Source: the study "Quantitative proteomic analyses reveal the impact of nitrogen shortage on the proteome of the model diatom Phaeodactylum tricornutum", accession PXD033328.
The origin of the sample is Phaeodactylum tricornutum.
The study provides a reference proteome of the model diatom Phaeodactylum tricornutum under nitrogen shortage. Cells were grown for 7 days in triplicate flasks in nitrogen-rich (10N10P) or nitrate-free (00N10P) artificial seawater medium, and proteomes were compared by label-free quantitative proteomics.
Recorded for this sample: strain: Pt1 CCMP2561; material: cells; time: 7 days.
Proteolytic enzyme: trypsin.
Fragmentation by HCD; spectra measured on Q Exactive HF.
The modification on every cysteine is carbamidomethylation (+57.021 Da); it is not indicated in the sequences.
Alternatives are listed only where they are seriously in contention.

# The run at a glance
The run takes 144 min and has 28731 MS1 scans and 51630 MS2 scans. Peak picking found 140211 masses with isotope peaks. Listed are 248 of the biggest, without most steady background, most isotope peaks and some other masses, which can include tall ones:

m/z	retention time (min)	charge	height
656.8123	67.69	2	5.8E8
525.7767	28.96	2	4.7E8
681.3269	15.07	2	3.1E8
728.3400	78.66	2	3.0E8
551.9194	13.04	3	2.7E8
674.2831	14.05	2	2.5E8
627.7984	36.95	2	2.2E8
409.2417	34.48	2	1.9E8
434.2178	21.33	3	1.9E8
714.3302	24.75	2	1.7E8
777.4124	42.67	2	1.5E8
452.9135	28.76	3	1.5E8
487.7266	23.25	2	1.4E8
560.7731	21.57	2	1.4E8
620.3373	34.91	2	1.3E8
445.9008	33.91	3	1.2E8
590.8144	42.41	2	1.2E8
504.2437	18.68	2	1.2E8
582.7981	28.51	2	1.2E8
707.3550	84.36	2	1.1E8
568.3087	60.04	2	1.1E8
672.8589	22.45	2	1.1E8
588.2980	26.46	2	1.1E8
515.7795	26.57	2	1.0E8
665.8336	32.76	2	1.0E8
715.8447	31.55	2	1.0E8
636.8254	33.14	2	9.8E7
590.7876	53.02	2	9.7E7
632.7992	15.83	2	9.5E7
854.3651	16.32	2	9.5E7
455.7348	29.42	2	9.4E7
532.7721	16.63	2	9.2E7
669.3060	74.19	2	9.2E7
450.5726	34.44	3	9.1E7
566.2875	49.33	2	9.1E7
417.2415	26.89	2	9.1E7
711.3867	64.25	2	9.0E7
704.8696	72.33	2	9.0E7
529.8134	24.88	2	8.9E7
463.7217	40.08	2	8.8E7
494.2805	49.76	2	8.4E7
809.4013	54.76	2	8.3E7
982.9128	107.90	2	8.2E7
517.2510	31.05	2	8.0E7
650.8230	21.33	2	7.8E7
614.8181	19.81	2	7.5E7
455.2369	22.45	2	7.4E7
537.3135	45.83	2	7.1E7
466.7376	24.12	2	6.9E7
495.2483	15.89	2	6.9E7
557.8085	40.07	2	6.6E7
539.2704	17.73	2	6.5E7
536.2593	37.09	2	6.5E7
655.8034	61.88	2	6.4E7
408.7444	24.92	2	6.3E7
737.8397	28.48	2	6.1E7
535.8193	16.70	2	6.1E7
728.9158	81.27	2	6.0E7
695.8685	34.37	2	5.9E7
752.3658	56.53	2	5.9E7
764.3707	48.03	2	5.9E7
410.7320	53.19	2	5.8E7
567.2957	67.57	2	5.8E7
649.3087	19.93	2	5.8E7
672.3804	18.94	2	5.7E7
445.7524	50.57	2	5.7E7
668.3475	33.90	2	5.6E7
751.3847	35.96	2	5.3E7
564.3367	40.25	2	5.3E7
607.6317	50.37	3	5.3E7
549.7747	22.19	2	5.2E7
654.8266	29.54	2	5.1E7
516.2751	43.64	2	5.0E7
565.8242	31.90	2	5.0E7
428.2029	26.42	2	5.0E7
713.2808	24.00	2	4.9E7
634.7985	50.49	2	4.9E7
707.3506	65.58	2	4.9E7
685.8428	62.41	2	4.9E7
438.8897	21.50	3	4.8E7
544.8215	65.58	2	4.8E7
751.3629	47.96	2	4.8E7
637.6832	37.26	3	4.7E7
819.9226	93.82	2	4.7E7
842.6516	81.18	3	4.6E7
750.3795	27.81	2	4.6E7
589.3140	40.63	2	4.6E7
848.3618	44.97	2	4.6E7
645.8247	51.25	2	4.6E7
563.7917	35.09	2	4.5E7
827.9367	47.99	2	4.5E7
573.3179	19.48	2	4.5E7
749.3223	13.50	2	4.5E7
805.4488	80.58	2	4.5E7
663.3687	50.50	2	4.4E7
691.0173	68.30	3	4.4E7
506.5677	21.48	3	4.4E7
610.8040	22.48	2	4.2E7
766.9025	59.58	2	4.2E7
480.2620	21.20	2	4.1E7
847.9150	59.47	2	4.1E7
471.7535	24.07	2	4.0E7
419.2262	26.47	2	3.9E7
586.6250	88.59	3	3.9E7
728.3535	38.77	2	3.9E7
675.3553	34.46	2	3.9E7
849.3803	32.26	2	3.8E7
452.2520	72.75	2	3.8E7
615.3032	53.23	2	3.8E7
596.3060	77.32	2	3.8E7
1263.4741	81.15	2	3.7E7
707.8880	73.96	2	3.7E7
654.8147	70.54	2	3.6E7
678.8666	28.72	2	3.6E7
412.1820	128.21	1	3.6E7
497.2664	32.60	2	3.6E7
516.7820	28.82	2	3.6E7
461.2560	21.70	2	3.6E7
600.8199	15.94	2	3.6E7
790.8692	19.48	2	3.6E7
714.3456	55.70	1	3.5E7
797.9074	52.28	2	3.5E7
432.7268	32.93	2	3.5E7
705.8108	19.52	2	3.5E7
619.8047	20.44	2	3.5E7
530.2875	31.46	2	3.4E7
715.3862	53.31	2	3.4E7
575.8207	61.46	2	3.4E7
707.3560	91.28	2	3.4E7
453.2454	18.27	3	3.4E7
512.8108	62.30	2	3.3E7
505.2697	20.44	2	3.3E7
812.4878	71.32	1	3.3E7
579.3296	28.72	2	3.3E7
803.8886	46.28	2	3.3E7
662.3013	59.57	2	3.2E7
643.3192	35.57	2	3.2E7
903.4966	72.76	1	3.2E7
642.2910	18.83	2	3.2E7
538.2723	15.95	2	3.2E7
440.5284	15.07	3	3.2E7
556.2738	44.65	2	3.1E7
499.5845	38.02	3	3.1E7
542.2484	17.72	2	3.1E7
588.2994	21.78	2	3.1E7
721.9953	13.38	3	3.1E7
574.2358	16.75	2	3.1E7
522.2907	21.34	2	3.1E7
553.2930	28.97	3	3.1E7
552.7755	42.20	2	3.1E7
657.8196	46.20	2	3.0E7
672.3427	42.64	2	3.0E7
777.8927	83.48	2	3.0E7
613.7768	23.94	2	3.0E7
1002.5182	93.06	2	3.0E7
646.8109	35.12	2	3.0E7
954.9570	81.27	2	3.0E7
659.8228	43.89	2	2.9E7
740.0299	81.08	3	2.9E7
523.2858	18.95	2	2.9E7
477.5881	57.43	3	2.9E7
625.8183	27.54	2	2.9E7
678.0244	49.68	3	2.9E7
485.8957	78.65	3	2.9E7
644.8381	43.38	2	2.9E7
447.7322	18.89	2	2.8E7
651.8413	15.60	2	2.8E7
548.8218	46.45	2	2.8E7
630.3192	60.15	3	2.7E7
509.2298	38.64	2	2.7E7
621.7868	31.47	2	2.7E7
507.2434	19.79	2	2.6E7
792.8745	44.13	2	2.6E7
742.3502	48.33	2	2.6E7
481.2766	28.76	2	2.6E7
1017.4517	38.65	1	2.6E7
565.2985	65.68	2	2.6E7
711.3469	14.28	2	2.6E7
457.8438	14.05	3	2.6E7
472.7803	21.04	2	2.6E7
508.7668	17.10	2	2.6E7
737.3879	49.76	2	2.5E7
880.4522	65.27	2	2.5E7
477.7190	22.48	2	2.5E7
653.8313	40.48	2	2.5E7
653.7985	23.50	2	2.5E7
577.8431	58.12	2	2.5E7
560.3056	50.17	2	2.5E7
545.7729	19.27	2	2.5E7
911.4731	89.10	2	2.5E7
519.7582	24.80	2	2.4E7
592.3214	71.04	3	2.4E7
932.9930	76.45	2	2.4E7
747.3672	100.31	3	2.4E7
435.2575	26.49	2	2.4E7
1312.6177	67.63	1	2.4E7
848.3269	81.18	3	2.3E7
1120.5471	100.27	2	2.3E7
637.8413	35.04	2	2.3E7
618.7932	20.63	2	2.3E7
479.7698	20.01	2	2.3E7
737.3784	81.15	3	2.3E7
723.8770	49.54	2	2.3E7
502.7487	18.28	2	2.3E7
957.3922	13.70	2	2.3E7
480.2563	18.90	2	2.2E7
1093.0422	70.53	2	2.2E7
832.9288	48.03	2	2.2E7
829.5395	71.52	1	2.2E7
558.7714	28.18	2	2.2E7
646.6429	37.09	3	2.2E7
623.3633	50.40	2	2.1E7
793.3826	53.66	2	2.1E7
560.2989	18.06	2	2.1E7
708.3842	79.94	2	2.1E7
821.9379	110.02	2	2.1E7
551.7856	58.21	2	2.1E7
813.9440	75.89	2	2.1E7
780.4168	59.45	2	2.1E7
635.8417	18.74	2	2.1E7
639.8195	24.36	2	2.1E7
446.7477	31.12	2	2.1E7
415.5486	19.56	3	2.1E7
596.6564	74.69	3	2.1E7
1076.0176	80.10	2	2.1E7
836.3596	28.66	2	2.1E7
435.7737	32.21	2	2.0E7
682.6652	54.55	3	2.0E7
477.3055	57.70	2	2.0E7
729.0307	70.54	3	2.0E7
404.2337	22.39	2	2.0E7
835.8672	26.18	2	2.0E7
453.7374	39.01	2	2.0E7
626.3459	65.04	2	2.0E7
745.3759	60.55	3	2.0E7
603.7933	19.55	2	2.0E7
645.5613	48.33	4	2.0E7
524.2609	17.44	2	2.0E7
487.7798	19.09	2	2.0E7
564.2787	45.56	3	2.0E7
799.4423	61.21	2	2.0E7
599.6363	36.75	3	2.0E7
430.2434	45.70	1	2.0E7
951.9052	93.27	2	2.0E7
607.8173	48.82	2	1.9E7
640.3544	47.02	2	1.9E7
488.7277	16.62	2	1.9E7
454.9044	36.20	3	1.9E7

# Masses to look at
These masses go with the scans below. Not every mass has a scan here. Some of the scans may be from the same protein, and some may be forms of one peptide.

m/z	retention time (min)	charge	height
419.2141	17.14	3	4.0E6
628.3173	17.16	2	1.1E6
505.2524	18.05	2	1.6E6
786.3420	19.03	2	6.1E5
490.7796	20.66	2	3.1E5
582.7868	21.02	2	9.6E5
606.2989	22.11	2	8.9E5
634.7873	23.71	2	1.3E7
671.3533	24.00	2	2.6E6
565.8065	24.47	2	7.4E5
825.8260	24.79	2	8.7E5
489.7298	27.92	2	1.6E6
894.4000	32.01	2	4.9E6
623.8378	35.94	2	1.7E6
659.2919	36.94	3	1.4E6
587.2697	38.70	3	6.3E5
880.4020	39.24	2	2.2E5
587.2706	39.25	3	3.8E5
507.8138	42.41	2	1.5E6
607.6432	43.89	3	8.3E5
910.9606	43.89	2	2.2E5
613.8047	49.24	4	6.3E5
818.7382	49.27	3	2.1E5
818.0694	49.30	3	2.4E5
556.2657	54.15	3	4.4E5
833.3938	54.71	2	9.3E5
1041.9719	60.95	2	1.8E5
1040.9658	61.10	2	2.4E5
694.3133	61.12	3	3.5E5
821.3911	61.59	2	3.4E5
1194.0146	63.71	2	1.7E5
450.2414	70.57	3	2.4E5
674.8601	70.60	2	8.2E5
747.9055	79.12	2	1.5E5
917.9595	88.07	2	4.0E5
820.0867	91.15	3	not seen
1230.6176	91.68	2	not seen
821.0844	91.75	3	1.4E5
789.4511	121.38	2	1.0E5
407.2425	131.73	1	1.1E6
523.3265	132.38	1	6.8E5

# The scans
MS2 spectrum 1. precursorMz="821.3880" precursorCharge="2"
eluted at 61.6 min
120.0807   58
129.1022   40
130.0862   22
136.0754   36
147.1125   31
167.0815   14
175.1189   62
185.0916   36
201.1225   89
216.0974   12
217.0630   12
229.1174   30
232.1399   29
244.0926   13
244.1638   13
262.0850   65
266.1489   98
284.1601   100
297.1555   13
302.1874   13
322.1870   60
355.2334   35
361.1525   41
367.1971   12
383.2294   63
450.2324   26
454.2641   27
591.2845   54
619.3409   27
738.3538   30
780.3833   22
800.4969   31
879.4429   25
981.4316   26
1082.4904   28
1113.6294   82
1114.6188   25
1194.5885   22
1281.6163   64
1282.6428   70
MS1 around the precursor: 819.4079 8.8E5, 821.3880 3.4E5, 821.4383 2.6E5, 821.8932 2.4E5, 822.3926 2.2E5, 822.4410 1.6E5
Fragment ions:
262.0850  b2+
1281.6163  y11+
175.1189  y1+
361.1525  b3+
136.0754  Y immonium
879.4429  y7+
780.3833  y6+
1194.5885  y10+
297.1555  b3-CH4SO+
Top hit: M[Oxidation]NVSSEVVYEELAR
Conf.: very likely
Other contenders: none in contention
Source protein: AAA+ ATPase domain-containing protein (PHATRDRAFT_9090, B7FRC7)

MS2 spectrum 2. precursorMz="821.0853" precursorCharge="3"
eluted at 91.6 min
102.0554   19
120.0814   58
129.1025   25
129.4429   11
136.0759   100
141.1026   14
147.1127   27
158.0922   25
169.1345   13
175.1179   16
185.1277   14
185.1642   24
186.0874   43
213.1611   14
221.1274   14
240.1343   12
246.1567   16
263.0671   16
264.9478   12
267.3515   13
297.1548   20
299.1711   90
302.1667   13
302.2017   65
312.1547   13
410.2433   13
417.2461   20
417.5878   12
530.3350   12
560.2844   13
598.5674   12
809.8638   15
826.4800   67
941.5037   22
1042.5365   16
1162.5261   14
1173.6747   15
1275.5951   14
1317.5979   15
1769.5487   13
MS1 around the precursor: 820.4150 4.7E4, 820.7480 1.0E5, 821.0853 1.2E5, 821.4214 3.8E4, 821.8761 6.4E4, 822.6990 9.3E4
Fragment ions:
136.0759  Y immonium
299.1711  b3+
826.4800  y8+
186.0874  b2+
147.1127  y1+
158.0922  a2+
129.1025  y1-H2O+
941.5037  y9+
417.2461  y4+
297.1548  internal PAQ
102.0554  E immonium
185.1277  internal AI
530.3350  y5+
Top hit: NAILAN[Deamidated]GYEIEDITDPAQIAQAK picked at isotope +2
Conf.: very likely
Other contenders: NAILANGYEIEDITDPAQIAQAK picked at isotope +3, long shot
The 1 Da shift has two readings: isotope or deamidation.
Source protein: Imidazole glycerol phosphate synthase hisHF (PHATRDRAFT_19324, B7FVQ7)

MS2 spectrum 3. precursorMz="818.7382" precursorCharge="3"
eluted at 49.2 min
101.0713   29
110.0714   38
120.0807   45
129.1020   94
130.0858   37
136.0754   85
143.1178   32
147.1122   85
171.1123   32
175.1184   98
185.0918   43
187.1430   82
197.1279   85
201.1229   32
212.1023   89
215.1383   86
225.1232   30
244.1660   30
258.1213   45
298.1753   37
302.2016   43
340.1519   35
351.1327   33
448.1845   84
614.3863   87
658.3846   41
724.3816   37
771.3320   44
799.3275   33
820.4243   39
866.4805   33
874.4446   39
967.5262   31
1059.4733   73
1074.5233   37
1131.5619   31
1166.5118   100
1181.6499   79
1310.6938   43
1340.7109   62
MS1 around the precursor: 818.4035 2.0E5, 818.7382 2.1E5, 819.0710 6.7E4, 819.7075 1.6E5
Fragment ions:
175.1184  y1+
215.1383  b2+
197.1279  b2-H2O+
187.1430  a2+
1181.6499  y11+
1310.6938  y12+
658.3846  y6+
110.0714  H immonium
724.3816  y13++
298.1753  b3-H2O+
866.4805  y8+
967.5262  y9+
Top hit: ITTADTSDAEHETLTAHAEAVLR picked at isotope +2
Conf.: very likely
Other contenders: none in contention
Source protein: Serine--tRNA ligase (PTTT1_LOCUS23093, A0A8J9X4W0)

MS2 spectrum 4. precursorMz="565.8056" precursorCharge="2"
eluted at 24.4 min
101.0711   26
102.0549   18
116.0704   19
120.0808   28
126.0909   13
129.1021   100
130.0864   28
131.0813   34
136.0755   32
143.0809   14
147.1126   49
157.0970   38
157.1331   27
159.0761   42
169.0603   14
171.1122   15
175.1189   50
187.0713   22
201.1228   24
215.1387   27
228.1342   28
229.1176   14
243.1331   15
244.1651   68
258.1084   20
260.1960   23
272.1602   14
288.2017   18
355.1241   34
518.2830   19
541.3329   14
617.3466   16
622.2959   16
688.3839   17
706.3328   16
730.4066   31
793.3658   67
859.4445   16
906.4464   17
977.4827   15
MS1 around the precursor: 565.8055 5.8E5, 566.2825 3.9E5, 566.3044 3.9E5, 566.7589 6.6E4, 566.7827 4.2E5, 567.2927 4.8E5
Fragment ions:
129.1021  y1-H2O+
244.1651  y2+
147.1126  y1+
159.0761  b2+
131.0813  a2+
730.4066  y7+
130.0864  y1-NH3+
101.0711  Q immonium
102.0549  E immonium
859.4445  y8+
272.1602  b3+
Top hit: SALEGTSQLPK
Conf.: near certain
Other contenders: none in contention
Source protein: Serine--tRNA ligase (PTTT1_LOCUS23093, A0A8J9X4W0)
Probably co-isolated: EGADAAVEEIK, 2+, precursor 566.28. Ions: b2+ 187.0713, b3+ 258.1084, y2+ 260.1960, y4+ 518.2830, y5+ 617.3466, y6+ 688.3839

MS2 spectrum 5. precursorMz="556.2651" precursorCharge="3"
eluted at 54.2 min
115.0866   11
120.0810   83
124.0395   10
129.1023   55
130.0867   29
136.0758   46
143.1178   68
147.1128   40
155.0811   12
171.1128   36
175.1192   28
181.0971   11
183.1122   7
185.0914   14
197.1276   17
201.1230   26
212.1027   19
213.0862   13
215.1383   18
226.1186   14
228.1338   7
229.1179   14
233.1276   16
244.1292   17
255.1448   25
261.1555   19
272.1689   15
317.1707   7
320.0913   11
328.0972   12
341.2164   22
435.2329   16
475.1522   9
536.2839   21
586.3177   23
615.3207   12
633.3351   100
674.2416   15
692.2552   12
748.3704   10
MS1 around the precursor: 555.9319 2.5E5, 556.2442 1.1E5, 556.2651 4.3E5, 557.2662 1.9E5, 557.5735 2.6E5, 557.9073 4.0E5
Fragment ions:
633.3351  y5+
136.0758  Y immonium
175.1192  y1+
255.1448  y2-NH3+
536.2839  y4+
435.2329  y3+
674.2416  b6-H2O+
272.1689  y2+
692.2552  b6+
615.3207  y5-H2O+
748.3704  y6+
475.1522  b4-H2O+
317.1707  y5++
Top hit: ESM[Oxidation]EQALLDPTYPR picked at isotope +1
Conf.: near certain
Other contenders: none in contention
Source protein: Chalcone isomerase domain-containing protein (PHATRDRAFT_48449, B7G763)

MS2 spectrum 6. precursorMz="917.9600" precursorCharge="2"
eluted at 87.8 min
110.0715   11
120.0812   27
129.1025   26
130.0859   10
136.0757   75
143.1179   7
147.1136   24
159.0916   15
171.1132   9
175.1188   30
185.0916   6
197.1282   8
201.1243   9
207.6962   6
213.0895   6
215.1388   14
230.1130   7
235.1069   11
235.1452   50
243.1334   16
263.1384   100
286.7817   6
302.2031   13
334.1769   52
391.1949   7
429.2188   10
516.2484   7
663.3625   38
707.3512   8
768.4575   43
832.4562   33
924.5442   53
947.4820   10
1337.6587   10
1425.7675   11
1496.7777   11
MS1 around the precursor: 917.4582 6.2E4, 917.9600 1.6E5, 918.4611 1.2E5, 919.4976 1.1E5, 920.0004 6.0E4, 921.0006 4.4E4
Fragment ions:
263.1384  b2+
136.0757  Y immonium
334.1769  b3+
235.1452  a2+
768.4575  y8-CH4SO+
832.4562  y8+
120.0812  F immonium
129.1025  y1-H2O+
147.1136  y1+
235.1069  internal YA
947.4820  y9+
130.0859  y1-NH3+
429.2188  internal PLAM[Oxidation]
171.1132  internal AV
391.1949  internal YAVG
516.2484  internal PLAM[Oxidation]S
143.1179  internal AV-CO
Top hit: VYAVGSYFDPLAM[Oxidation]SAVK picked at isotope +1
Conf.: very likely
Other contenders: none in contention
Source protein: Chalcone isomerase domain-containing protein (PHATRDRAFT_48449, B7G763)

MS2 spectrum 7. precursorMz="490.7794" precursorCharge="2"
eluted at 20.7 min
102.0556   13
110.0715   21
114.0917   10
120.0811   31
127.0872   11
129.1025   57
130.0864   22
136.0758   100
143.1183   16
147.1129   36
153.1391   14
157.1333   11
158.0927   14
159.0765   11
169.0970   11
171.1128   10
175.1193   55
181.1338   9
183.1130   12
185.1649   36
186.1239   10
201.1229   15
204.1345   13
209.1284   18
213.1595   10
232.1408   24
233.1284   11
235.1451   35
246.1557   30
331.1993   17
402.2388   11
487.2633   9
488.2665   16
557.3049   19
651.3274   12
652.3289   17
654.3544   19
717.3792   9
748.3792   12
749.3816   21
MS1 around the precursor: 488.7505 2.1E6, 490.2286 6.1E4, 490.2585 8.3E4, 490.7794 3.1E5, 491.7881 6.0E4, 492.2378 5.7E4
Fragment ions:
175.1193  y1+
185.1649  a2+
246.1557  y2+
557.3049  y5+
654.3544  y6+
158.0927  y1-NH3+
213.1595  b2+
Top hit: LVNPPVDAR
Conf.: near certain
Other contenders: none in contention
Source protein: tRNA-binding domain-containing protein (PTTT1_LOCUS34725, A0A8J9TS13)

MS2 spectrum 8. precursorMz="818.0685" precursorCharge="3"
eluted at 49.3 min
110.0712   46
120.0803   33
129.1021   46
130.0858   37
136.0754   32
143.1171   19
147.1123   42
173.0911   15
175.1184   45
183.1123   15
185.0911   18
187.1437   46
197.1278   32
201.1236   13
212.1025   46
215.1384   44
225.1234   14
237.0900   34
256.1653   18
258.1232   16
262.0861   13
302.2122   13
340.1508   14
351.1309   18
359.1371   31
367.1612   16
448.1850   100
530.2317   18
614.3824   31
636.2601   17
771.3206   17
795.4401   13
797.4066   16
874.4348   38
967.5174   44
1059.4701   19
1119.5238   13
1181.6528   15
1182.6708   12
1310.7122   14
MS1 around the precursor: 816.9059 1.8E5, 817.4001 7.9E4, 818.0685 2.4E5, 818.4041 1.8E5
Fragment ions:
110.0712  H immonium
187.1437  a2+
175.1184  y1+
967.5174  y9+
215.1384  b2+
197.1278  b2-H2O+
636.2601  b12++
1181.6528  y11+
1310.7122  y12+
795.4401  y7+
1119.5238  y21++
Top hit: ITTADTSDAEHETLTAHAEAVLR
Conf.: very likely
Other contenders: none in contention
Source protein: Serine--tRNA ligase (PTTT1_LOCUS23093, A0A8J9X4W0)

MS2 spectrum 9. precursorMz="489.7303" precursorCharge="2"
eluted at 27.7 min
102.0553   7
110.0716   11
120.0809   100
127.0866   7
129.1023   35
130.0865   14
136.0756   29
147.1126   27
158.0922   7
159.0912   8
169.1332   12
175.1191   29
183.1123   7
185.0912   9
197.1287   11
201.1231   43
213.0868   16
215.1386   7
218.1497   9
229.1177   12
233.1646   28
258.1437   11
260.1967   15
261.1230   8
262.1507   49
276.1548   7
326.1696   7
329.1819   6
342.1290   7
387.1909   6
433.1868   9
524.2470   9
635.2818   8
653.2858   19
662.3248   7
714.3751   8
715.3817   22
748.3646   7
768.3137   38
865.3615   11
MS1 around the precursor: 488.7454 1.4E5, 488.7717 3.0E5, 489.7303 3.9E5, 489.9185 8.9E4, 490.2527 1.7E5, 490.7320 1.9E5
Fragment ions:
120.0809  F immonium
262.1507  y2+
768.3137  y6+
175.1191  y1+
653.2858  y5+
213.0868  internal PD
865.3615  y7+
433.1868  y7++
185.0912  internal PD-CO
524.2470  y4+
635.2818  y5-H2O+
158.0922  y1-NH3+
102.0553  E immonium
326.1696  b3+
342.1290  internal PDE
Top hit: LPDEFDSR
Conf.: near certain
Other contenders: none in contention
Source protein: AAA+ ATPase domain-containing protein (PHATRDRAFT_9090, B7FRC7)

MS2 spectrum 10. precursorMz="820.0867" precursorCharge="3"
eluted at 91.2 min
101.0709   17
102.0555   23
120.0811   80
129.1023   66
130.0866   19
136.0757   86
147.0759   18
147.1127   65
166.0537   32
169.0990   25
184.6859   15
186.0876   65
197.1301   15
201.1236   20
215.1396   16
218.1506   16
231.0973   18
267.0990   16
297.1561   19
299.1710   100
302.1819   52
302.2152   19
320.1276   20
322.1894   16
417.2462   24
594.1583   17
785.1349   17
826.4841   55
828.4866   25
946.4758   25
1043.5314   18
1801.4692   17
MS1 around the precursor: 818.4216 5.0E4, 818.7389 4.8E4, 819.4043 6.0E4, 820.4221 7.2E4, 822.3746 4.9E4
Fragment ions:
299.1710  b3+
136.0757  Y immonium
129.1023  y1-H2O+
147.1127  y1+
186.0876  b2+
826.4841  y8+
169.0990  internal PA
946.4758  b9+
417.2462  y4+
102.0555  E immonium
201.1236  y2-NH3+
297.1561  internal PAQ
130.0866  y1-NH3+
101.0709  Q immonium
215.1396  internal IT
218.1506  y2+
197.1301  internal IT-H2O
Top hit: NAILANGYEIEDITDPAQIAQAK
Conf.: very likely
Other contenders: none in contention
Source protein: Imidazole glycerol phosphate synthase hisHF (PHATRDRAFT_19324, B7FVQ7)

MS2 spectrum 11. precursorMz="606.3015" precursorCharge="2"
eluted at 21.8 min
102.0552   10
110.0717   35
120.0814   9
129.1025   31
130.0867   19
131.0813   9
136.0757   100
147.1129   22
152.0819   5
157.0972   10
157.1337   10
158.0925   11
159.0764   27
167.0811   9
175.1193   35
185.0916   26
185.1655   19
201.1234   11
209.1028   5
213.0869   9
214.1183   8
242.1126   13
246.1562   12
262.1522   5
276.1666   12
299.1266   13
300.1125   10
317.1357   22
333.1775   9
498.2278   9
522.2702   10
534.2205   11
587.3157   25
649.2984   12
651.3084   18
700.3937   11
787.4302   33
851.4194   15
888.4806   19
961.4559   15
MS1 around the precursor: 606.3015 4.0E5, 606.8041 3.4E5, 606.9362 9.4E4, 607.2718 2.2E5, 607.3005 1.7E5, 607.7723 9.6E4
Fragment ions:
175.1193  y1+
787.4302  y7-CH4SO+
159.0764  b2+
587.3157  y5-CH4SO+
888.4806  y8-CH4SO+
651.3084  y5+
851.4194  y7+
242.1126  b3-H2O+
158.0925  y1-NH3+
700.3937  y6-CH4SO+
522.2702  y4+
102.0552  E immonium
131.0813  a2+
262.1522  y2+
Top hit: TGTTSIEM[Oxidation]ISR
Conf.: near certain
Other contenders: none in contention
Source protein: Imidazole glycerol phosphate synthase hisHF (PHATRDRAFT_19324, B7FVQ7)

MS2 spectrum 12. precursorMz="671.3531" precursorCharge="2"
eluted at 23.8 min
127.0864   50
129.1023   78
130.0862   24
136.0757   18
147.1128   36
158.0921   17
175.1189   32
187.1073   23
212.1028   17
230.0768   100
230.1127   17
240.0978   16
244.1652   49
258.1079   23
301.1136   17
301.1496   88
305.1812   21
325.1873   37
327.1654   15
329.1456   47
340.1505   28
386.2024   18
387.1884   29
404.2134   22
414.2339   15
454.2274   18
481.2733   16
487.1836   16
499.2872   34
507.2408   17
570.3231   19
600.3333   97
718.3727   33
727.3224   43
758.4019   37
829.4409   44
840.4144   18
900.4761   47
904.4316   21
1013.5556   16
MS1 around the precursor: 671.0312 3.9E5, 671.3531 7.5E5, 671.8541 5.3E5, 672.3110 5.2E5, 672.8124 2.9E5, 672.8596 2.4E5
Fragment ions:
230.0768  b3+
600.3333  y5+
301.1496  a4+
129.1023  y1-H2O+
900.4761  y9+
329.1456  b4+
829.4409  y8+
325.1873  internal PVQ
758.4019  y7+
147.1128  y1+
387.1884  y3-NH3+
130.0862  y1-NH3+
404.2134  y3+
386.2024  y3-H2O+
454.2274  internal PVQE
212.1028  internal AGT-H2O
230.1127  internal AGT
1013.5556  y10+
327.1654  internal AGTP
Top hit: GGDVIAAGTPVQEK
Conf.: near certain
Other contenders: none in contention
Source protein: Chalcone isomerase domain-containing protein (PHATRDRAFT_48449, B7G763)
Probably co-isolated: QEVM[Oxidation]IGYSDSAK, 2+, precursor 672.31. Ions: b2+ 258.1079, y3+ 305.1812, y5+ 507.2408, y7+ 727.3224, y8+ 840.4144

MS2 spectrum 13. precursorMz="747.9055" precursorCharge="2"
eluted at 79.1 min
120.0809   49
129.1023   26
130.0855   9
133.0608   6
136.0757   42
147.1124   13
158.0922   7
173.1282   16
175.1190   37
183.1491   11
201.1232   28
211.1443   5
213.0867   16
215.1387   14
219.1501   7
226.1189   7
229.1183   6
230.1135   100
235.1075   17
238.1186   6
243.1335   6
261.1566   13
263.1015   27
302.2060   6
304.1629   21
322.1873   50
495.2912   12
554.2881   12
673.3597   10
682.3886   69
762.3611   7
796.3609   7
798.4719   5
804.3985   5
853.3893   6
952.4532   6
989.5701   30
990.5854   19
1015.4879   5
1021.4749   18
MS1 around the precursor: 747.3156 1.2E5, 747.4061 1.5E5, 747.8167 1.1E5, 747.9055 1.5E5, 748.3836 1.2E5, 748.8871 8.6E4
Fragment ions:
682.3886  y6+
120.0809  F immonium
989.5701  y9+
263.1015  b2+
129.1023  y1-H2O+
235.1075  a2+
147.1124  y1+
261.1566  y2+
495.2912  y9++
130.0855  y1-NH3+
Top hit: FDIEPPLPPNLNK picked at isotope +1
Conf.: very likely
Other contenders: none in contention
Source protein: HIT domain-containing protein (PTTT1_LOCUS40419, A0A8J9SCT8)

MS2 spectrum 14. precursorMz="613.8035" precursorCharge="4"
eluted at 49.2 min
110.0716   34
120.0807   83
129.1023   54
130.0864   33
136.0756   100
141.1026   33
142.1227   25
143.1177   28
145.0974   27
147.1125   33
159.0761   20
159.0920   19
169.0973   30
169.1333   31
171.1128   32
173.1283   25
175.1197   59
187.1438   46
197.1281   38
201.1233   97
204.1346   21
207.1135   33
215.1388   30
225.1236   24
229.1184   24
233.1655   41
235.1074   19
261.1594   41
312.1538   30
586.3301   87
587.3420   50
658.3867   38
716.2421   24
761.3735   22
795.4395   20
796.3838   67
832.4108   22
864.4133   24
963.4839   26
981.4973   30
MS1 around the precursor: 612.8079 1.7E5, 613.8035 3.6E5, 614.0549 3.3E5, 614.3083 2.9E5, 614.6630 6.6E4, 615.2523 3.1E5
Same neutral mass as scan 8, in a different charge state and at about the same time. The peaks in common include that scan's b2+, y1+ and y7+.
Fragment ions:
175.1197  y1+
587.3420  y5+
187.1438  a2+
658.3867  y6+
197.1281  b2-H2O+
110.0716  H immonium
215.1388  b2+
795.4395  y7+
Top hit: ITTADTSDAEHETLTAHAEAVLR
Conf.: toss-up
Other contenders: none in contention
Source protein: Serine--tRNA ligase (PTTT1_LOCUS23093, A0A8J9X4W0), if the peptide is right

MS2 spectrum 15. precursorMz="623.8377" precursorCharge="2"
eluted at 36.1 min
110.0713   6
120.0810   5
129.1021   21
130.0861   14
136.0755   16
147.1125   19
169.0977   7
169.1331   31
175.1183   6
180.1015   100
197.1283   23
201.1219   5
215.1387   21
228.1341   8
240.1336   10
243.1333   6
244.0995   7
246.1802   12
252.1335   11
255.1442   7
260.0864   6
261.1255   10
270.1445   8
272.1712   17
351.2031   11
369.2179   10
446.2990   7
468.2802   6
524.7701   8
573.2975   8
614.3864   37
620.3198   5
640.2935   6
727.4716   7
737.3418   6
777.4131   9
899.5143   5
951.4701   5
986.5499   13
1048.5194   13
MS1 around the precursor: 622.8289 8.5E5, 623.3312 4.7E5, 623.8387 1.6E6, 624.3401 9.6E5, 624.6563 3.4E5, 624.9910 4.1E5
Fragment ions:
614.3864  y6+
197.1283  b2-CH4SO+
129.1021  y1-H2O+
147.1125  y1+
130.0861  y1-NH3+
986.5499  y10+
246.1802  y2+
252.1335  internal PAT-H2O
261.1255  b2+
270.1445  internal PAT
727.4716  y7+
446.2990  y4+
468.2802  internal PATVV
260.0864  internal SGD
899.5143  y9+
Top hit: LM[Oxidation]SGDIPATVVK
Conf.: near certain
Other contenders: none in contention
Source protein: HIT domain-containing protein (PTTT1_LOCUS40419, A0A8J9SCT8)

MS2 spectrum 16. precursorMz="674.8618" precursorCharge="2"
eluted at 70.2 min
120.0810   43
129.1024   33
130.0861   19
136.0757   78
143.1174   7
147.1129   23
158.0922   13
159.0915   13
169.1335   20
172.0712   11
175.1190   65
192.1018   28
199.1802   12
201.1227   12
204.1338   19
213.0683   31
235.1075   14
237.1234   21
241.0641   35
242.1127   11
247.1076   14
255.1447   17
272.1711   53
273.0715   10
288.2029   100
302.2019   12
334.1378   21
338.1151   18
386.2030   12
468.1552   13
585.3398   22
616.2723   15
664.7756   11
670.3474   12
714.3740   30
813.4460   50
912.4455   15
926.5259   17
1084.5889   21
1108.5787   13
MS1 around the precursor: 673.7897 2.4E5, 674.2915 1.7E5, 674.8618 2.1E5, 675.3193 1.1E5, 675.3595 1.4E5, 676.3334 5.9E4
Fragment ions:
136.0757  Y immonium
175.1190  y1+
272.1711  y2+
813.4460  y7+
714.3740  y6+
585.3398  y5+
1084.5889  y10+
334.1378  b3-H2O+
237.1234  a2+
926.5259  y8+
255.1447  y2-NH3+
247.1076  b2-H2O+
158.0922  y1-NH3+
Top hit: YTSAIVEALEPR
Conf.: near certain
Other contenders: none in contention
Source protein: Chalcone isomerase domain-containing protein (PHATRDRAFT_48449, B7G763)

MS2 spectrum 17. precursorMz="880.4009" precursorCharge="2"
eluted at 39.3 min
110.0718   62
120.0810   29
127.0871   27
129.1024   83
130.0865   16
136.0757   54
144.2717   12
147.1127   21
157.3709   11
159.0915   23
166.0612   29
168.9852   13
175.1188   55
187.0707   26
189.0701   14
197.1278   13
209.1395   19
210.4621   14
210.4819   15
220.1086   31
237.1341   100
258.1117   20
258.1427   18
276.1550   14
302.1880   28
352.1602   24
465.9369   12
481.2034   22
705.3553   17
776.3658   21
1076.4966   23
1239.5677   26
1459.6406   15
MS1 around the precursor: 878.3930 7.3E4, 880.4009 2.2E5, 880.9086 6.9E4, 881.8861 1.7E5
Fragment ions:
237.1341  b2+
129.1024  y1-H2O+
110.0718  H immonium
352.1602  b3+
159.0915  W immonium
481.2034  b4+
147.1127  y1+
209.1395  a2+
258.1427  y2-H2O+
130.0865  y1-NH3+
276.1550  y2+
Top hit: VHDEVM[Oxidation]SGLNAWEEK
Conf.: very likely
Other contenders: none in contention
Source protein: HIT domain-containing protein (PTTT1_LOCUS40419, A0A8J9SCT8)

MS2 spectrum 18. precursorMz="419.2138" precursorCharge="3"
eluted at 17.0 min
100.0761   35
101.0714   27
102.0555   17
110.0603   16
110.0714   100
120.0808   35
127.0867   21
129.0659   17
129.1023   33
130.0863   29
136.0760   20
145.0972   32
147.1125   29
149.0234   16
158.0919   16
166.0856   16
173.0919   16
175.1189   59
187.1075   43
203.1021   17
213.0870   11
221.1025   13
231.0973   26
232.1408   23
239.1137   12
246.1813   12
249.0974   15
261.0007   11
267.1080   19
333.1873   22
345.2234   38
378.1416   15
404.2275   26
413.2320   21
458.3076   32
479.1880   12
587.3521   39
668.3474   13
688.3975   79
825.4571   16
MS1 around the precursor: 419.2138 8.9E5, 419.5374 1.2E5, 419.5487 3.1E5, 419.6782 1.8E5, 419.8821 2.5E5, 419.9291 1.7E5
Fragment ions:
110.0714  H immonium
688.3975  y6+
175.1189  y1+
587.3521  y5+
345.2234  y3+
145.0972  a2+
458.3076  y4+
404.2275  y7-H2O++
231.0973  internal TE
232.1408  y2+
413.2320  y7++
267.1080  internal EH
203.1021  internal TE-CO
102.0555  E immonium
173.0919  b2+
825.4571  y7+
158.0919  y1-NH3+
249.0974  internal EH-H2O
221.1025  internal HT-H2O
239.1137  internal HT
213.0870  internal TE-H2O
Top hit: ATEEHTEILGR
Conf.: near certain
Other contenders: none in contention
Source protein: HIT domain-containing protein (PTTT1_LOCUS40419, A0A8J9SCT8)

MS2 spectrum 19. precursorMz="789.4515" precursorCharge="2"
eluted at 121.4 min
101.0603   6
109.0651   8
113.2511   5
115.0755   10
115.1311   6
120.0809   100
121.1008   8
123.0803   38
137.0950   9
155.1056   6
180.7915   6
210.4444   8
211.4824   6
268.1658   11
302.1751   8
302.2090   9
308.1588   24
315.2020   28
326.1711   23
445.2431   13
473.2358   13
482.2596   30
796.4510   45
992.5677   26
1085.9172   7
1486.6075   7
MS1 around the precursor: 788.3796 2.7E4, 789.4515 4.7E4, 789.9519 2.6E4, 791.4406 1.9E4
Fragment ions:
120.0809  F immonium
796.4510  y8+
482.2596  internal PGLVD
315.2020  y3+
992.5677  y10+
308.1588  b3-H2O+
326.1711  b3+
445.2431  a4+
473.2358  b4+
268.1658  internal PGL
Top hit: [Gln->pyro-Glu]-QTIFLPVPGLVDPAK
Conf.: very likely
Other contenders: none in contention
Source protein: AAA+ ATPase domain-containing protein (PHATRDRAFT_9090, B7FRC7)

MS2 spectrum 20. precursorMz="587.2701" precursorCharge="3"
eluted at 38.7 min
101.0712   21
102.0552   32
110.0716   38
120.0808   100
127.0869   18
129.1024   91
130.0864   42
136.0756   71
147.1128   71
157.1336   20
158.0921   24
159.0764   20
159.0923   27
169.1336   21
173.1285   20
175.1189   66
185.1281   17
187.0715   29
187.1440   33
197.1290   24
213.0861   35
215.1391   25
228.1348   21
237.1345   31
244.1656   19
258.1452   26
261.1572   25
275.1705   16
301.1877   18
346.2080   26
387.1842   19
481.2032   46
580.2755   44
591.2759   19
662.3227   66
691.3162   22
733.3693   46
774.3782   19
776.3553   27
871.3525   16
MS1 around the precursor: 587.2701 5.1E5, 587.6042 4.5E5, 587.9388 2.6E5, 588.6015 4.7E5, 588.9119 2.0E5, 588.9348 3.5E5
Same neutral mass as scan 17, at another charge. The peaks in common include scan 17's b2+, b4+ and y1+.
Fragment ions:
129.1024  y1-H2O+
147.1128  y1+
481.2032  b4+
580.2755  b5+
130.0864  y1-NH3+
110.0716  H immonium
102.0552  E immonium
237.1345  b2+
776.3553  y6+
159.0923  W immonium
258.1452  y2-H2O+
387.1842  y3-H2O+
591.2759  y4+
871.3525  b8+
Top hit: VHDEVM[Oxidation]SGLNAWEEK
Conf.: near certain
Other contenders: none in contention
Source protein: HIT domain-containing protein (PTTT1_LOCUS40419, A0A8J9SCT8)

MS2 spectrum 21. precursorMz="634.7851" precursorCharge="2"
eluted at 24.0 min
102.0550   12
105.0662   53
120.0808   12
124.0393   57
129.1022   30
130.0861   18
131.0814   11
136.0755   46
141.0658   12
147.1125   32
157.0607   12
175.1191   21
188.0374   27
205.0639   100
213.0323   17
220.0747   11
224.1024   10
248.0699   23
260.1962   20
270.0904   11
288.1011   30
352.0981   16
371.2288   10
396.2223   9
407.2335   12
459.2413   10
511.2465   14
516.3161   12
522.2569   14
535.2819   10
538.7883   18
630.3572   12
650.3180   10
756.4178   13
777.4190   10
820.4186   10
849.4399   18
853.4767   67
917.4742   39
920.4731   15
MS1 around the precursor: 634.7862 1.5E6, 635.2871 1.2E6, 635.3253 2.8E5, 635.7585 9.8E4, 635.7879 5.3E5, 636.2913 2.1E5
Fragment ions:
147.1125  y1+
129.1022  y1-H2O+
248.0699  b2+
260.1962  y2+
130.0861  y1-NH3+
511.2465  y9++
630.3572  y6+
102.0550  E immonium
516.3161  y5+
120.0808  F immonium
220.0747  a2+
371.2288  y3-NH3+
777.4190  y7+
Top hit: SCEDFNGAQLK
Conf.: near certain
Other contenders: none in contention
Source protein: AAA+ ATPase domain-containing protein (PHATRDRAFT_9090, B7FRC7)

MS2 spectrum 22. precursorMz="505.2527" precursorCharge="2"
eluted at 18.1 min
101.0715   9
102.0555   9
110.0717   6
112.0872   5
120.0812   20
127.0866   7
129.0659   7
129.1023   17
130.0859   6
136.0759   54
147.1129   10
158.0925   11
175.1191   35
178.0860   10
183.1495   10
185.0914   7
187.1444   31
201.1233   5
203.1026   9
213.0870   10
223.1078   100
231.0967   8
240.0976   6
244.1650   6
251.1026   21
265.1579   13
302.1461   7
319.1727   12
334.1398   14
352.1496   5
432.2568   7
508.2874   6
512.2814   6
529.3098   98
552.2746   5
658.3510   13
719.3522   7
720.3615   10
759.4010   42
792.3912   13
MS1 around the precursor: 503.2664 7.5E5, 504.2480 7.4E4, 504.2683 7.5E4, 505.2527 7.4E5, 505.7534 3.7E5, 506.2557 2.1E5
Fragment ions:
223.1078  a2+
529.3098  y5+
136.0759  Y immonium
759.4010  y7+
175.1191  y1+
251.1026  b2+
334.1398  b3-H2O+
658.3510  y6+
265.1579  y5++
319.1727  y3+
158.0925  y1-NH3+
213.0870  internal TE-H2O
102.0555  E immonium
203.1026  internal TE-CO
231.0967  internal TE
432.2568  y4+
302.1461  y3-NH3+
512.2814  y5-NH3+
352.1496  b3+
112.0872  R-NH3 immonium
201.1233  internal IS
Top hit: SYTEPISGR
Conf.: near certain
Other contenders: none in contention
Source protein: Imidazole glycerol phosphate synthase hisHF (PHATRDRAFT_19324, B7FVQ7)

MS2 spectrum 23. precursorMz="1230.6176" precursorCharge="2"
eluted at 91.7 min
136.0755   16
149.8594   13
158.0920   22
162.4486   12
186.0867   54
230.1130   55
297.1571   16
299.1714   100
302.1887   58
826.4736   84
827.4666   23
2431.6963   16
Fragment ions:
299.1714  b3+
826.4736  y8+
186.0867  b2+
158.0920  a2+
136.0755  Y immonium
297.1571  internal PAQ
Top hit: NAILAN[Deamidated]GYEIEDITDPAQIAQAK picked at isotope +1
Conf.: toss-up
Other contenders: none in contention
Source protein: Imidazole glycerol phosphate synthase hisHF (PHATRDRAFT_19324, B7FVQ7), if the peptide is right

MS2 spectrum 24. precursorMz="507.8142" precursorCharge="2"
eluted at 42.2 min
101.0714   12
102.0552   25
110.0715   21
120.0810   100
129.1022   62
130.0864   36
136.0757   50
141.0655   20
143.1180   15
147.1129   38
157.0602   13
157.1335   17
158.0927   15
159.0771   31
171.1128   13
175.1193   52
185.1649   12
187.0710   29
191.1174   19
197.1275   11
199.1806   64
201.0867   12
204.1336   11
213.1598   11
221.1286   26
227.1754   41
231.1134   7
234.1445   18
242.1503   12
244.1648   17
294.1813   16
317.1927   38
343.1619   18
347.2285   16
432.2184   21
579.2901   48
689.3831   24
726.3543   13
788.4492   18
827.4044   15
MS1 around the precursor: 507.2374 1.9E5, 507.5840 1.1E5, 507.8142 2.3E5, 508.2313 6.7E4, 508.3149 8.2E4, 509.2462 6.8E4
Fragment ions:
199.1806  a2+
129.1022  y1-H2O+
227.1754  b2+
147.1129  y1+
130.0864  y1-NH3+
102.0552  E immonium
689.3831  y7+
343.1619  internal AAAE
788.4492  y8+
234.1445  y2+
347.2285  y3+
242.1503  internal VAA
Top hit: LLVAAAEISK
Conf.: near certain
Other contenders: none in contention
Source protein: HIT domain-containing protein (PTTT1_LOCUS40419, A0A8J9SCT8)

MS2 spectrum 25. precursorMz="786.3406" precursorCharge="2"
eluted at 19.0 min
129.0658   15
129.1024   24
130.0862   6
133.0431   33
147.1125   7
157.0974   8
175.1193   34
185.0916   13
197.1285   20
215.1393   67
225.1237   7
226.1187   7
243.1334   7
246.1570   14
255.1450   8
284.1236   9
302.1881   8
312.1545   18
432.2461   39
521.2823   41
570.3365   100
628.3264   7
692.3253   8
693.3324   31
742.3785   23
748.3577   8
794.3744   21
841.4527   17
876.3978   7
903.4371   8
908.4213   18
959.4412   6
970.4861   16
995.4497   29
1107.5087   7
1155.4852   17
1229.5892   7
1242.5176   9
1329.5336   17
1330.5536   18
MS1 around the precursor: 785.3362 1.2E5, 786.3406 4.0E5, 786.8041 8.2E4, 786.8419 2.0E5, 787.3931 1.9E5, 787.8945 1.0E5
Fragment ions:
215.1393  a2+
521.2823  y4+
175.1193  y1+
133.0431  C(cam) immonium
693.3324  y6+
995.4497  y9+
794.3744  y7+
908.4213  y8+
312.1545  b3-H2O+
1155.4852  y10+
1329.5336  y12+
246.1570  y2+
1242.5176  y11+
243.1334  b2+
225.1237  b2-H2O+
Top hit: EISSCSNTGDFQAR
Conf.: near certain
Other contenders: none in contention
Source protein: Serine--tRNA ligase (PTTT1_LOCUS23093, A0A8J9X4W0)

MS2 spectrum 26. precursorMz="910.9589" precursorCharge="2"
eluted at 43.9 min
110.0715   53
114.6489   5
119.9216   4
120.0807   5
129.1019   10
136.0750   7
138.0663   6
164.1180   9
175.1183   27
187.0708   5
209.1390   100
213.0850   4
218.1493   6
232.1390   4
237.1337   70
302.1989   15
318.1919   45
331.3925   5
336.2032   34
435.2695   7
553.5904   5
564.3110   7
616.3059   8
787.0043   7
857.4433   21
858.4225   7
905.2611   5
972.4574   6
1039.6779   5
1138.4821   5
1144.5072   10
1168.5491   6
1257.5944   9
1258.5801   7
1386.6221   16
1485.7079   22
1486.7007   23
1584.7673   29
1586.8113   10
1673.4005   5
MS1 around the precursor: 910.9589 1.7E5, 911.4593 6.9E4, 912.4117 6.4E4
Fragment ions:
209.1390  a2+
237.1337  b2+
110.0715  H immonium
318.1919  b3-H2O+
336.2032  b3+
1584.7673  y15+
175.1183  y1+
1486.7007  y14+ iso1
1485.7079  y14+
857.4433  y8+
1386.6221  y13+
1144.5072  y11+
1257.5944  y12+
616.3059  y6+
435.2695  b4+
564.3110  b5+
972.4574  y9+
187.0708  internal GE
Top hit: HVVVELGDDQLGPTGER
Conf.: near certain
Other contenders: none in contention
Source protein: Imidazole glycerol phosphate synthase hisHF (PHATRDRAFT_19324, B7FVQ7)

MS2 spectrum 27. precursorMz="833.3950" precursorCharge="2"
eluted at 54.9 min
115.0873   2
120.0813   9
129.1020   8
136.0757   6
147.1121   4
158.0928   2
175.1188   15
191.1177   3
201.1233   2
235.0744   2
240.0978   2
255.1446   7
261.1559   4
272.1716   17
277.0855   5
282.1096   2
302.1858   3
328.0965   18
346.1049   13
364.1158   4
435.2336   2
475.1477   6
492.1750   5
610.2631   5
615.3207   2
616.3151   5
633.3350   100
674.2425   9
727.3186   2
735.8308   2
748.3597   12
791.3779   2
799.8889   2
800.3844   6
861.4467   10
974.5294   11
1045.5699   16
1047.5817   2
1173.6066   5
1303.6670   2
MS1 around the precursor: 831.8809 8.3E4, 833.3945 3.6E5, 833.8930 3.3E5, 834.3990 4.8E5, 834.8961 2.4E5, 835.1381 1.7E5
Fragment ions:
633.3350  y5+
272.1716  y2+
1045.5699  y9+
175.1188  y1+
346.1049  b3-H2O+
748.3597  y6+
974.5294  y8+
861.4467  y7+
674.2425  b6-H2O+
255.1446  y2-NH3+
475.1477  b4-H2O+
136.0757  Y immonium
616.3151  y5-NH3+
277.0855  internal M[Oxidation]E
492.1750  internal SM[Oxidation]EQ
364.1158  b3+
158.0928  y1-NH3+
435.2336  y3+
615.3207  y5-H2O+
235.0744  internal SM[Oxidation]
Top hit: ESM[Oxidation]EQALLDPTYPR
Conf.: near certain
Other contenders: none in contention
Source protein: Chalcone isomerase domain-containing protein (PHATRDRAFT_48449, B7G763)

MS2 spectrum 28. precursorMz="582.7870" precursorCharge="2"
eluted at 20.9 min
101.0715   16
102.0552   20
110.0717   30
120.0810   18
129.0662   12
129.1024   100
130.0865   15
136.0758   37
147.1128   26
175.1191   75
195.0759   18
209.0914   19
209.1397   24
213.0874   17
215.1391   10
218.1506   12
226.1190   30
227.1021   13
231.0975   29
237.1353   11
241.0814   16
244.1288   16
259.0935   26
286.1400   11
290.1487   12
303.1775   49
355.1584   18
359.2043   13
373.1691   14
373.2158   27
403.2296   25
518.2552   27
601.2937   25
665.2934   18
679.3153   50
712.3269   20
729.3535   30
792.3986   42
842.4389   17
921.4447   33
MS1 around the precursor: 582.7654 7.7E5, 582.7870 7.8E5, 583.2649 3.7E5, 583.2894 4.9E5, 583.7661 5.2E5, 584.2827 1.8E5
Fragment ions:
175.1191  y1+
679.3153  y7+
303.1775  y3+
792.3986  y8+
921.4447  y9+
226.1190  b2-H2O+
729.3535  b7-H2O+
102.0552  E immonium
355.1584  b3-H2O+
120.0810  F immonium
244.1288  b2+
373.1691  b3+
227.1021  b2-NH3+
Top hit: DKELGFGDGAR
Conf.: near certain
Other contenders: none in contention
Source protein: HIT domain-containing protein (PTTT1_LOCUS40419, A0A8J9SCT8)

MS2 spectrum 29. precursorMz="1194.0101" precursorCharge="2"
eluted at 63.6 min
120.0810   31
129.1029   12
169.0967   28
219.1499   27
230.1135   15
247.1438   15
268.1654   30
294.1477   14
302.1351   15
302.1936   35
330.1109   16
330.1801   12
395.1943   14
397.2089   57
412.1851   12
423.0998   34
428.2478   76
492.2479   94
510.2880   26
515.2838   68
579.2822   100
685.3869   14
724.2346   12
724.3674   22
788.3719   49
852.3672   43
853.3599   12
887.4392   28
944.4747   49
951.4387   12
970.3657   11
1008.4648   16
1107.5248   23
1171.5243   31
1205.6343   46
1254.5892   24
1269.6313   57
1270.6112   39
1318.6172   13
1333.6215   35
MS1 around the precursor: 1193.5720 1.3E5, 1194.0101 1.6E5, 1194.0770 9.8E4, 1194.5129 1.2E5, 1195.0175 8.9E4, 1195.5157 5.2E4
Fragment ions:
579.2822  y5+
492.2479  y4+
428.2478  y4-CH4SO+
515.2838  y5-CH4SO+
423.0998  internal M[Oxidation]CD
1171.5243  y11+
120.0810  F immonium
887.4392  y9-CH4SO+
219.1499  a2+
1107.5248  y11-CH4SO+
1008.4648  y10+
302.1351  internal TEA
247.1438  b2+
685.3869  y7-CH4SO+
294.1477  y2+
395.1943  y3+
1318.6172  y12+
951.4387  y9+
330.1801  b3-H2O+
129.1029  y1-H2O+
970.3657  b8+
Top hit: VFTEAM[Oxidation]CDVFYGSDAVSPTM[Oxidation]K
Conf.: near certain
Other contenders: none in contention
Source protein: Chalcone isomerase domain-containing protein (PHATRDRAFT_48449, B7G763)

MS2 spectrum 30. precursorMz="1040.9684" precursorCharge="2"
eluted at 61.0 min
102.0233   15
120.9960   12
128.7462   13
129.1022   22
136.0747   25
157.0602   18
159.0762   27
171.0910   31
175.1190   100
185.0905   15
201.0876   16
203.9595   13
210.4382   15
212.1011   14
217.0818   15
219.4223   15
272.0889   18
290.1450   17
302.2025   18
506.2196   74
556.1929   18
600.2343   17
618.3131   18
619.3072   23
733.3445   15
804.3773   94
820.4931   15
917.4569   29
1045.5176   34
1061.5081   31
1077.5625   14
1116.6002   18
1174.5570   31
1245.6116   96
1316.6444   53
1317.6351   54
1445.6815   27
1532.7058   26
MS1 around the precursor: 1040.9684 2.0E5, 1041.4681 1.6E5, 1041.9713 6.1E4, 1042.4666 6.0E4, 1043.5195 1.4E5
Fragment ions:
175.1190  y1+
1245.6116  y11+
804.3773  y7+
506.2196  y4+
1316.6444  y12+
1045.5176  y9+
1174.5570  y10+
917.4569  y8+
1445.6815  y13+
159.0762  b2+
1532.7058  y14+
619.3072  y5+
290.1450  y2+
201.0876  internal EA
733.3445  y6+
217.0818  internal DT
Top hit: SASSDTSEAAEQIANLSEDR
Conf.: near certain
Other contenders: none in contention
Source protein: Serine--tRNA ligase (PTTT1_LOCUS23093, A0A8J9X4W0)

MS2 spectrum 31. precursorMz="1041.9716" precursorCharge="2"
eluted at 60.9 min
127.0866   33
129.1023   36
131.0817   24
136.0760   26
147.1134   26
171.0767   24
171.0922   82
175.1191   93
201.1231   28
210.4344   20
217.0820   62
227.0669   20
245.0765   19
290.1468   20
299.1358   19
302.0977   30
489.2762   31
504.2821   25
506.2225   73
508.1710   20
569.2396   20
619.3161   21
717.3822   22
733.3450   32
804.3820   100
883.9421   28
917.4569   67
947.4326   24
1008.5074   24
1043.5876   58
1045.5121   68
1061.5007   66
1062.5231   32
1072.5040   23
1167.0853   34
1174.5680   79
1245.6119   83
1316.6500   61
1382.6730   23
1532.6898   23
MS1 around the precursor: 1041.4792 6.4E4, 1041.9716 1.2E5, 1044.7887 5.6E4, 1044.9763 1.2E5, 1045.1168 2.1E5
Fragment ions:
804.3820  y7+
175.1191  y1+
1245.6119  y11+
1174.5680  y10+
506.2225  y4+
1045.5121  y9+
917.4569  y8+
217.0820  internal DT
1316.6500  y12+
733.3450  y6+
201.1231  internal LS
131.0817  a2+
1532.6898  y14+
619.3161  y5+
227.0669  internal ED-H2O
290.1468  y2+
245.0765  internal ED
Top hit: SASSDTSEAAEQIANLSEDR picked at isotope +2
Conf.: near certain
Other contenders: none in contention
Source protein: Serine--tRNA ligase (PTTT1_LOCUS23093, A0A8J9X4W0)

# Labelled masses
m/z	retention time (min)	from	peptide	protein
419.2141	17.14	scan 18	ATEEHTEILGR	HIT domain-containing protein (A0A8J9SCT8)
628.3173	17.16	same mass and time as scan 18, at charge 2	ATEEHTEILGR	HIT domain-containing protein (A0A8J9SCT8)
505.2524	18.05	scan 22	SYTEPISGR	Imidazole glycerol phosphate synthase hisHF (B7FVQ7)
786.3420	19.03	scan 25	EISSCSNTGDFQAR	Serine--tRNA ligase (A0A8J9X4W0)
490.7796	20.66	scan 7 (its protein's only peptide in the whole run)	LVNPPVDAR	tRNA-binding domain-containing protein (A0A8J9TS13) (rests on one peptide)
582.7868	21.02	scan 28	DKELGFGDGAR	HIT domain-containing protein (A0A8J9SCT8)
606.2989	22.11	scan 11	TGTTSIEM[Oxidation]ISR	Imidazole glycerol phosphate synthase hisHF (B7FVQ7)
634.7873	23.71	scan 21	SCEDFNGAQLK	AAA+ ATPase domain-containing protein (B7FRC7)
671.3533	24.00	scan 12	GGDVIAAGTPVQEK	Chalcone isomerase domain-containing protein (B7G763)
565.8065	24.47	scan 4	SALEGTSQLPK	Serine--tRNA ligase (A0A8J9X4W0)
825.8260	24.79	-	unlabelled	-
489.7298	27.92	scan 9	LPDEFDSR	AAA+ ATPase domain-containing protein (B7FRC7)
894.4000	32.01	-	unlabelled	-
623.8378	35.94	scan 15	LM[Oxidation]SGDIPATVVK	HIT domain-containing protein (A0A8J9SCT8)
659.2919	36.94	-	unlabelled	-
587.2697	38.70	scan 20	VHDEVM[Oxidation]SGLNAWEEK	HIT domain-containing protein (A0A8J9SCT8)
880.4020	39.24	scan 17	VHDEVM[Oxidation]SGLNAWEEK	HIT domain-containing protein (A0A8J9SCT8)
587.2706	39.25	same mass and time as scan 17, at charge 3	VHDEVM[Oxidation]SGLNAWEEK	HIT domain-containing protein (A0A8J9SCT8)
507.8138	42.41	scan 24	LLVAAAEISK	HIT domain-containing protein (A0A8J9SCT8)
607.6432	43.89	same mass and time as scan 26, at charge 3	HVVVELGDDQLGPTGER	Imidazole glycerol phosphate synthase hisHF (B7FVQ7)
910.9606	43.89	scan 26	HVVVELGDDQLGPTGER	Imidazole glycerol phosphate synthase hisHF (B7FVQ7)
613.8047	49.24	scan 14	ITTADTSDAEHETLTAHAEAVLR (uncertain)	Serine--tRNA ligase (A0A8J9X4W0), if the peptide is right
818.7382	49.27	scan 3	ITTADTSDAEHETLTAHAEAVLR picked at isotope +2	Serine--tRNA ligase (A0A8J9X4W0)
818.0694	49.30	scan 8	ITTADTSDAEHETLTAHAEAVLR	Serine--tRNA ligase (A0A8J9X4W0)
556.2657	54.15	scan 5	ESM[Oxidation]EQALLDPTYPR picked at isotope +1	Chalcone isomerase domain-containing protein (B7G763)
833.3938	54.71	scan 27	ESM[Oxidation]EQALLDPTYPR	Chalcone isomerase domain-containing protein (B7G763)
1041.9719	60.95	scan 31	SASSDTSEAAEQIANLSEDR picked at isotope +2	Serine--tRNA ligase (A0A8J9X4W0)
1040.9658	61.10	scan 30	SASSDTSEAAEQIANLSEDR	Serine--tRNA ligase (A0A8J9X4W0)
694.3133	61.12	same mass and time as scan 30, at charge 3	SASSDTSEAAEQIANLSEDR	Serine--tRNA ligase (A0A8J9X4W0)
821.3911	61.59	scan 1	M[Oxidation]NVSSEVVYEELAR	AAA+ ATPase domain-containing protein (B7FRC7)
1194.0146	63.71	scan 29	VFTEAM[Oxidation]CDVFYGSDAVSPTM[Oxidation]K	Chalcone isomerase domain-containing protein (B7G763)
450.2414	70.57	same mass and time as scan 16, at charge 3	YTSAIVEALEPR	Chalcone isomerase domain-containing protein (B7G763)
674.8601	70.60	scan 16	YTSAIVEALEPR	Chalcone isomerase domain-containing protein (B7G763)
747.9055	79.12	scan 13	FDIEPPLPPNLNK picked at isotope +1	HIT domain-containing protein (A0A8J9SCT8)
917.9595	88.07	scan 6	VYAVGSYFDPLAM[Oxidation]SAVK picked at isotope +1	Chalcone isomerase domain-containing protein (B7G763)
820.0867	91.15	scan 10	NAILANGYEIEDITDPAQIAQAK	Imidazole glycerol phosphate synthase hisHF (B7FVQ7)
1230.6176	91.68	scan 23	NAILAN[Deamidated]GYEIEDITDPAQIAQAK picked at isotope +1 (uncertain)	Imidazole glycerol phosphate synthase hisHF (B7FVQ7), if the peptide is right
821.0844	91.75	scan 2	NAILAN[Deamidated]GYEIEDITDPAQIAQAK picked at isotope +2	Imidazole glycerol phosphate synthase hisHF (B7FVQ7)
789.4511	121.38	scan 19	[Gln->pyro-Glu]-QTIFLPVPGLVDPAK	AAA+ ATPase domain-containing protein (B7FRC7)
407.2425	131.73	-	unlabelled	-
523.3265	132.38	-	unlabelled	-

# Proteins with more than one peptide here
- Scans 1, 9, 19 and 21: 4 peptides of AAA+ ATPase domain-containing protein (PHATRDRAFT_9090, B7FRC7). These scans cover residues 116-130, 150-157 and 365-389 of its 431 residues.
- Scans 2, 10, 11, 22 and 26: 4 peptides of Imidazole glycerol phosphate synthase hisHF (PHATRDRAFT_19324, B7FVQ7). These scans cover residues 21-43, 333-341, 381-391 and 419-435 of its 554 residues. Scan 23 may belong here too.
- Scans 3, 4, 8, 25, 30 and 31: 4 peptides of Serine--tRNA ligase (PTTT1_LOCUS23093, A0A8J9X4W0). These scans cover residues 4-23, 204-214, 297-319 and 357-370 of its 442 residues. Scan 14 may belong here too.
- Scans 5, 6, 12, 16, 27 and 29: 5 peptides of Chalcone isomerase domain-containing protein (PHATRDRAFT_48449, B7G763). These scans cover residues 69-82, 111-127, 132-145, 160-171 and 223-243 of its 253 residues.
- Scans 13, 15, 17, 18, 20, 24 and 28: 6 peptides of HIT domain-containing protein (PTTT1_LOCUS40419, A0A8J9SCT8). These scans cover residues 5-17, 32-46, 69-80 and 115-146 of its 177 residues.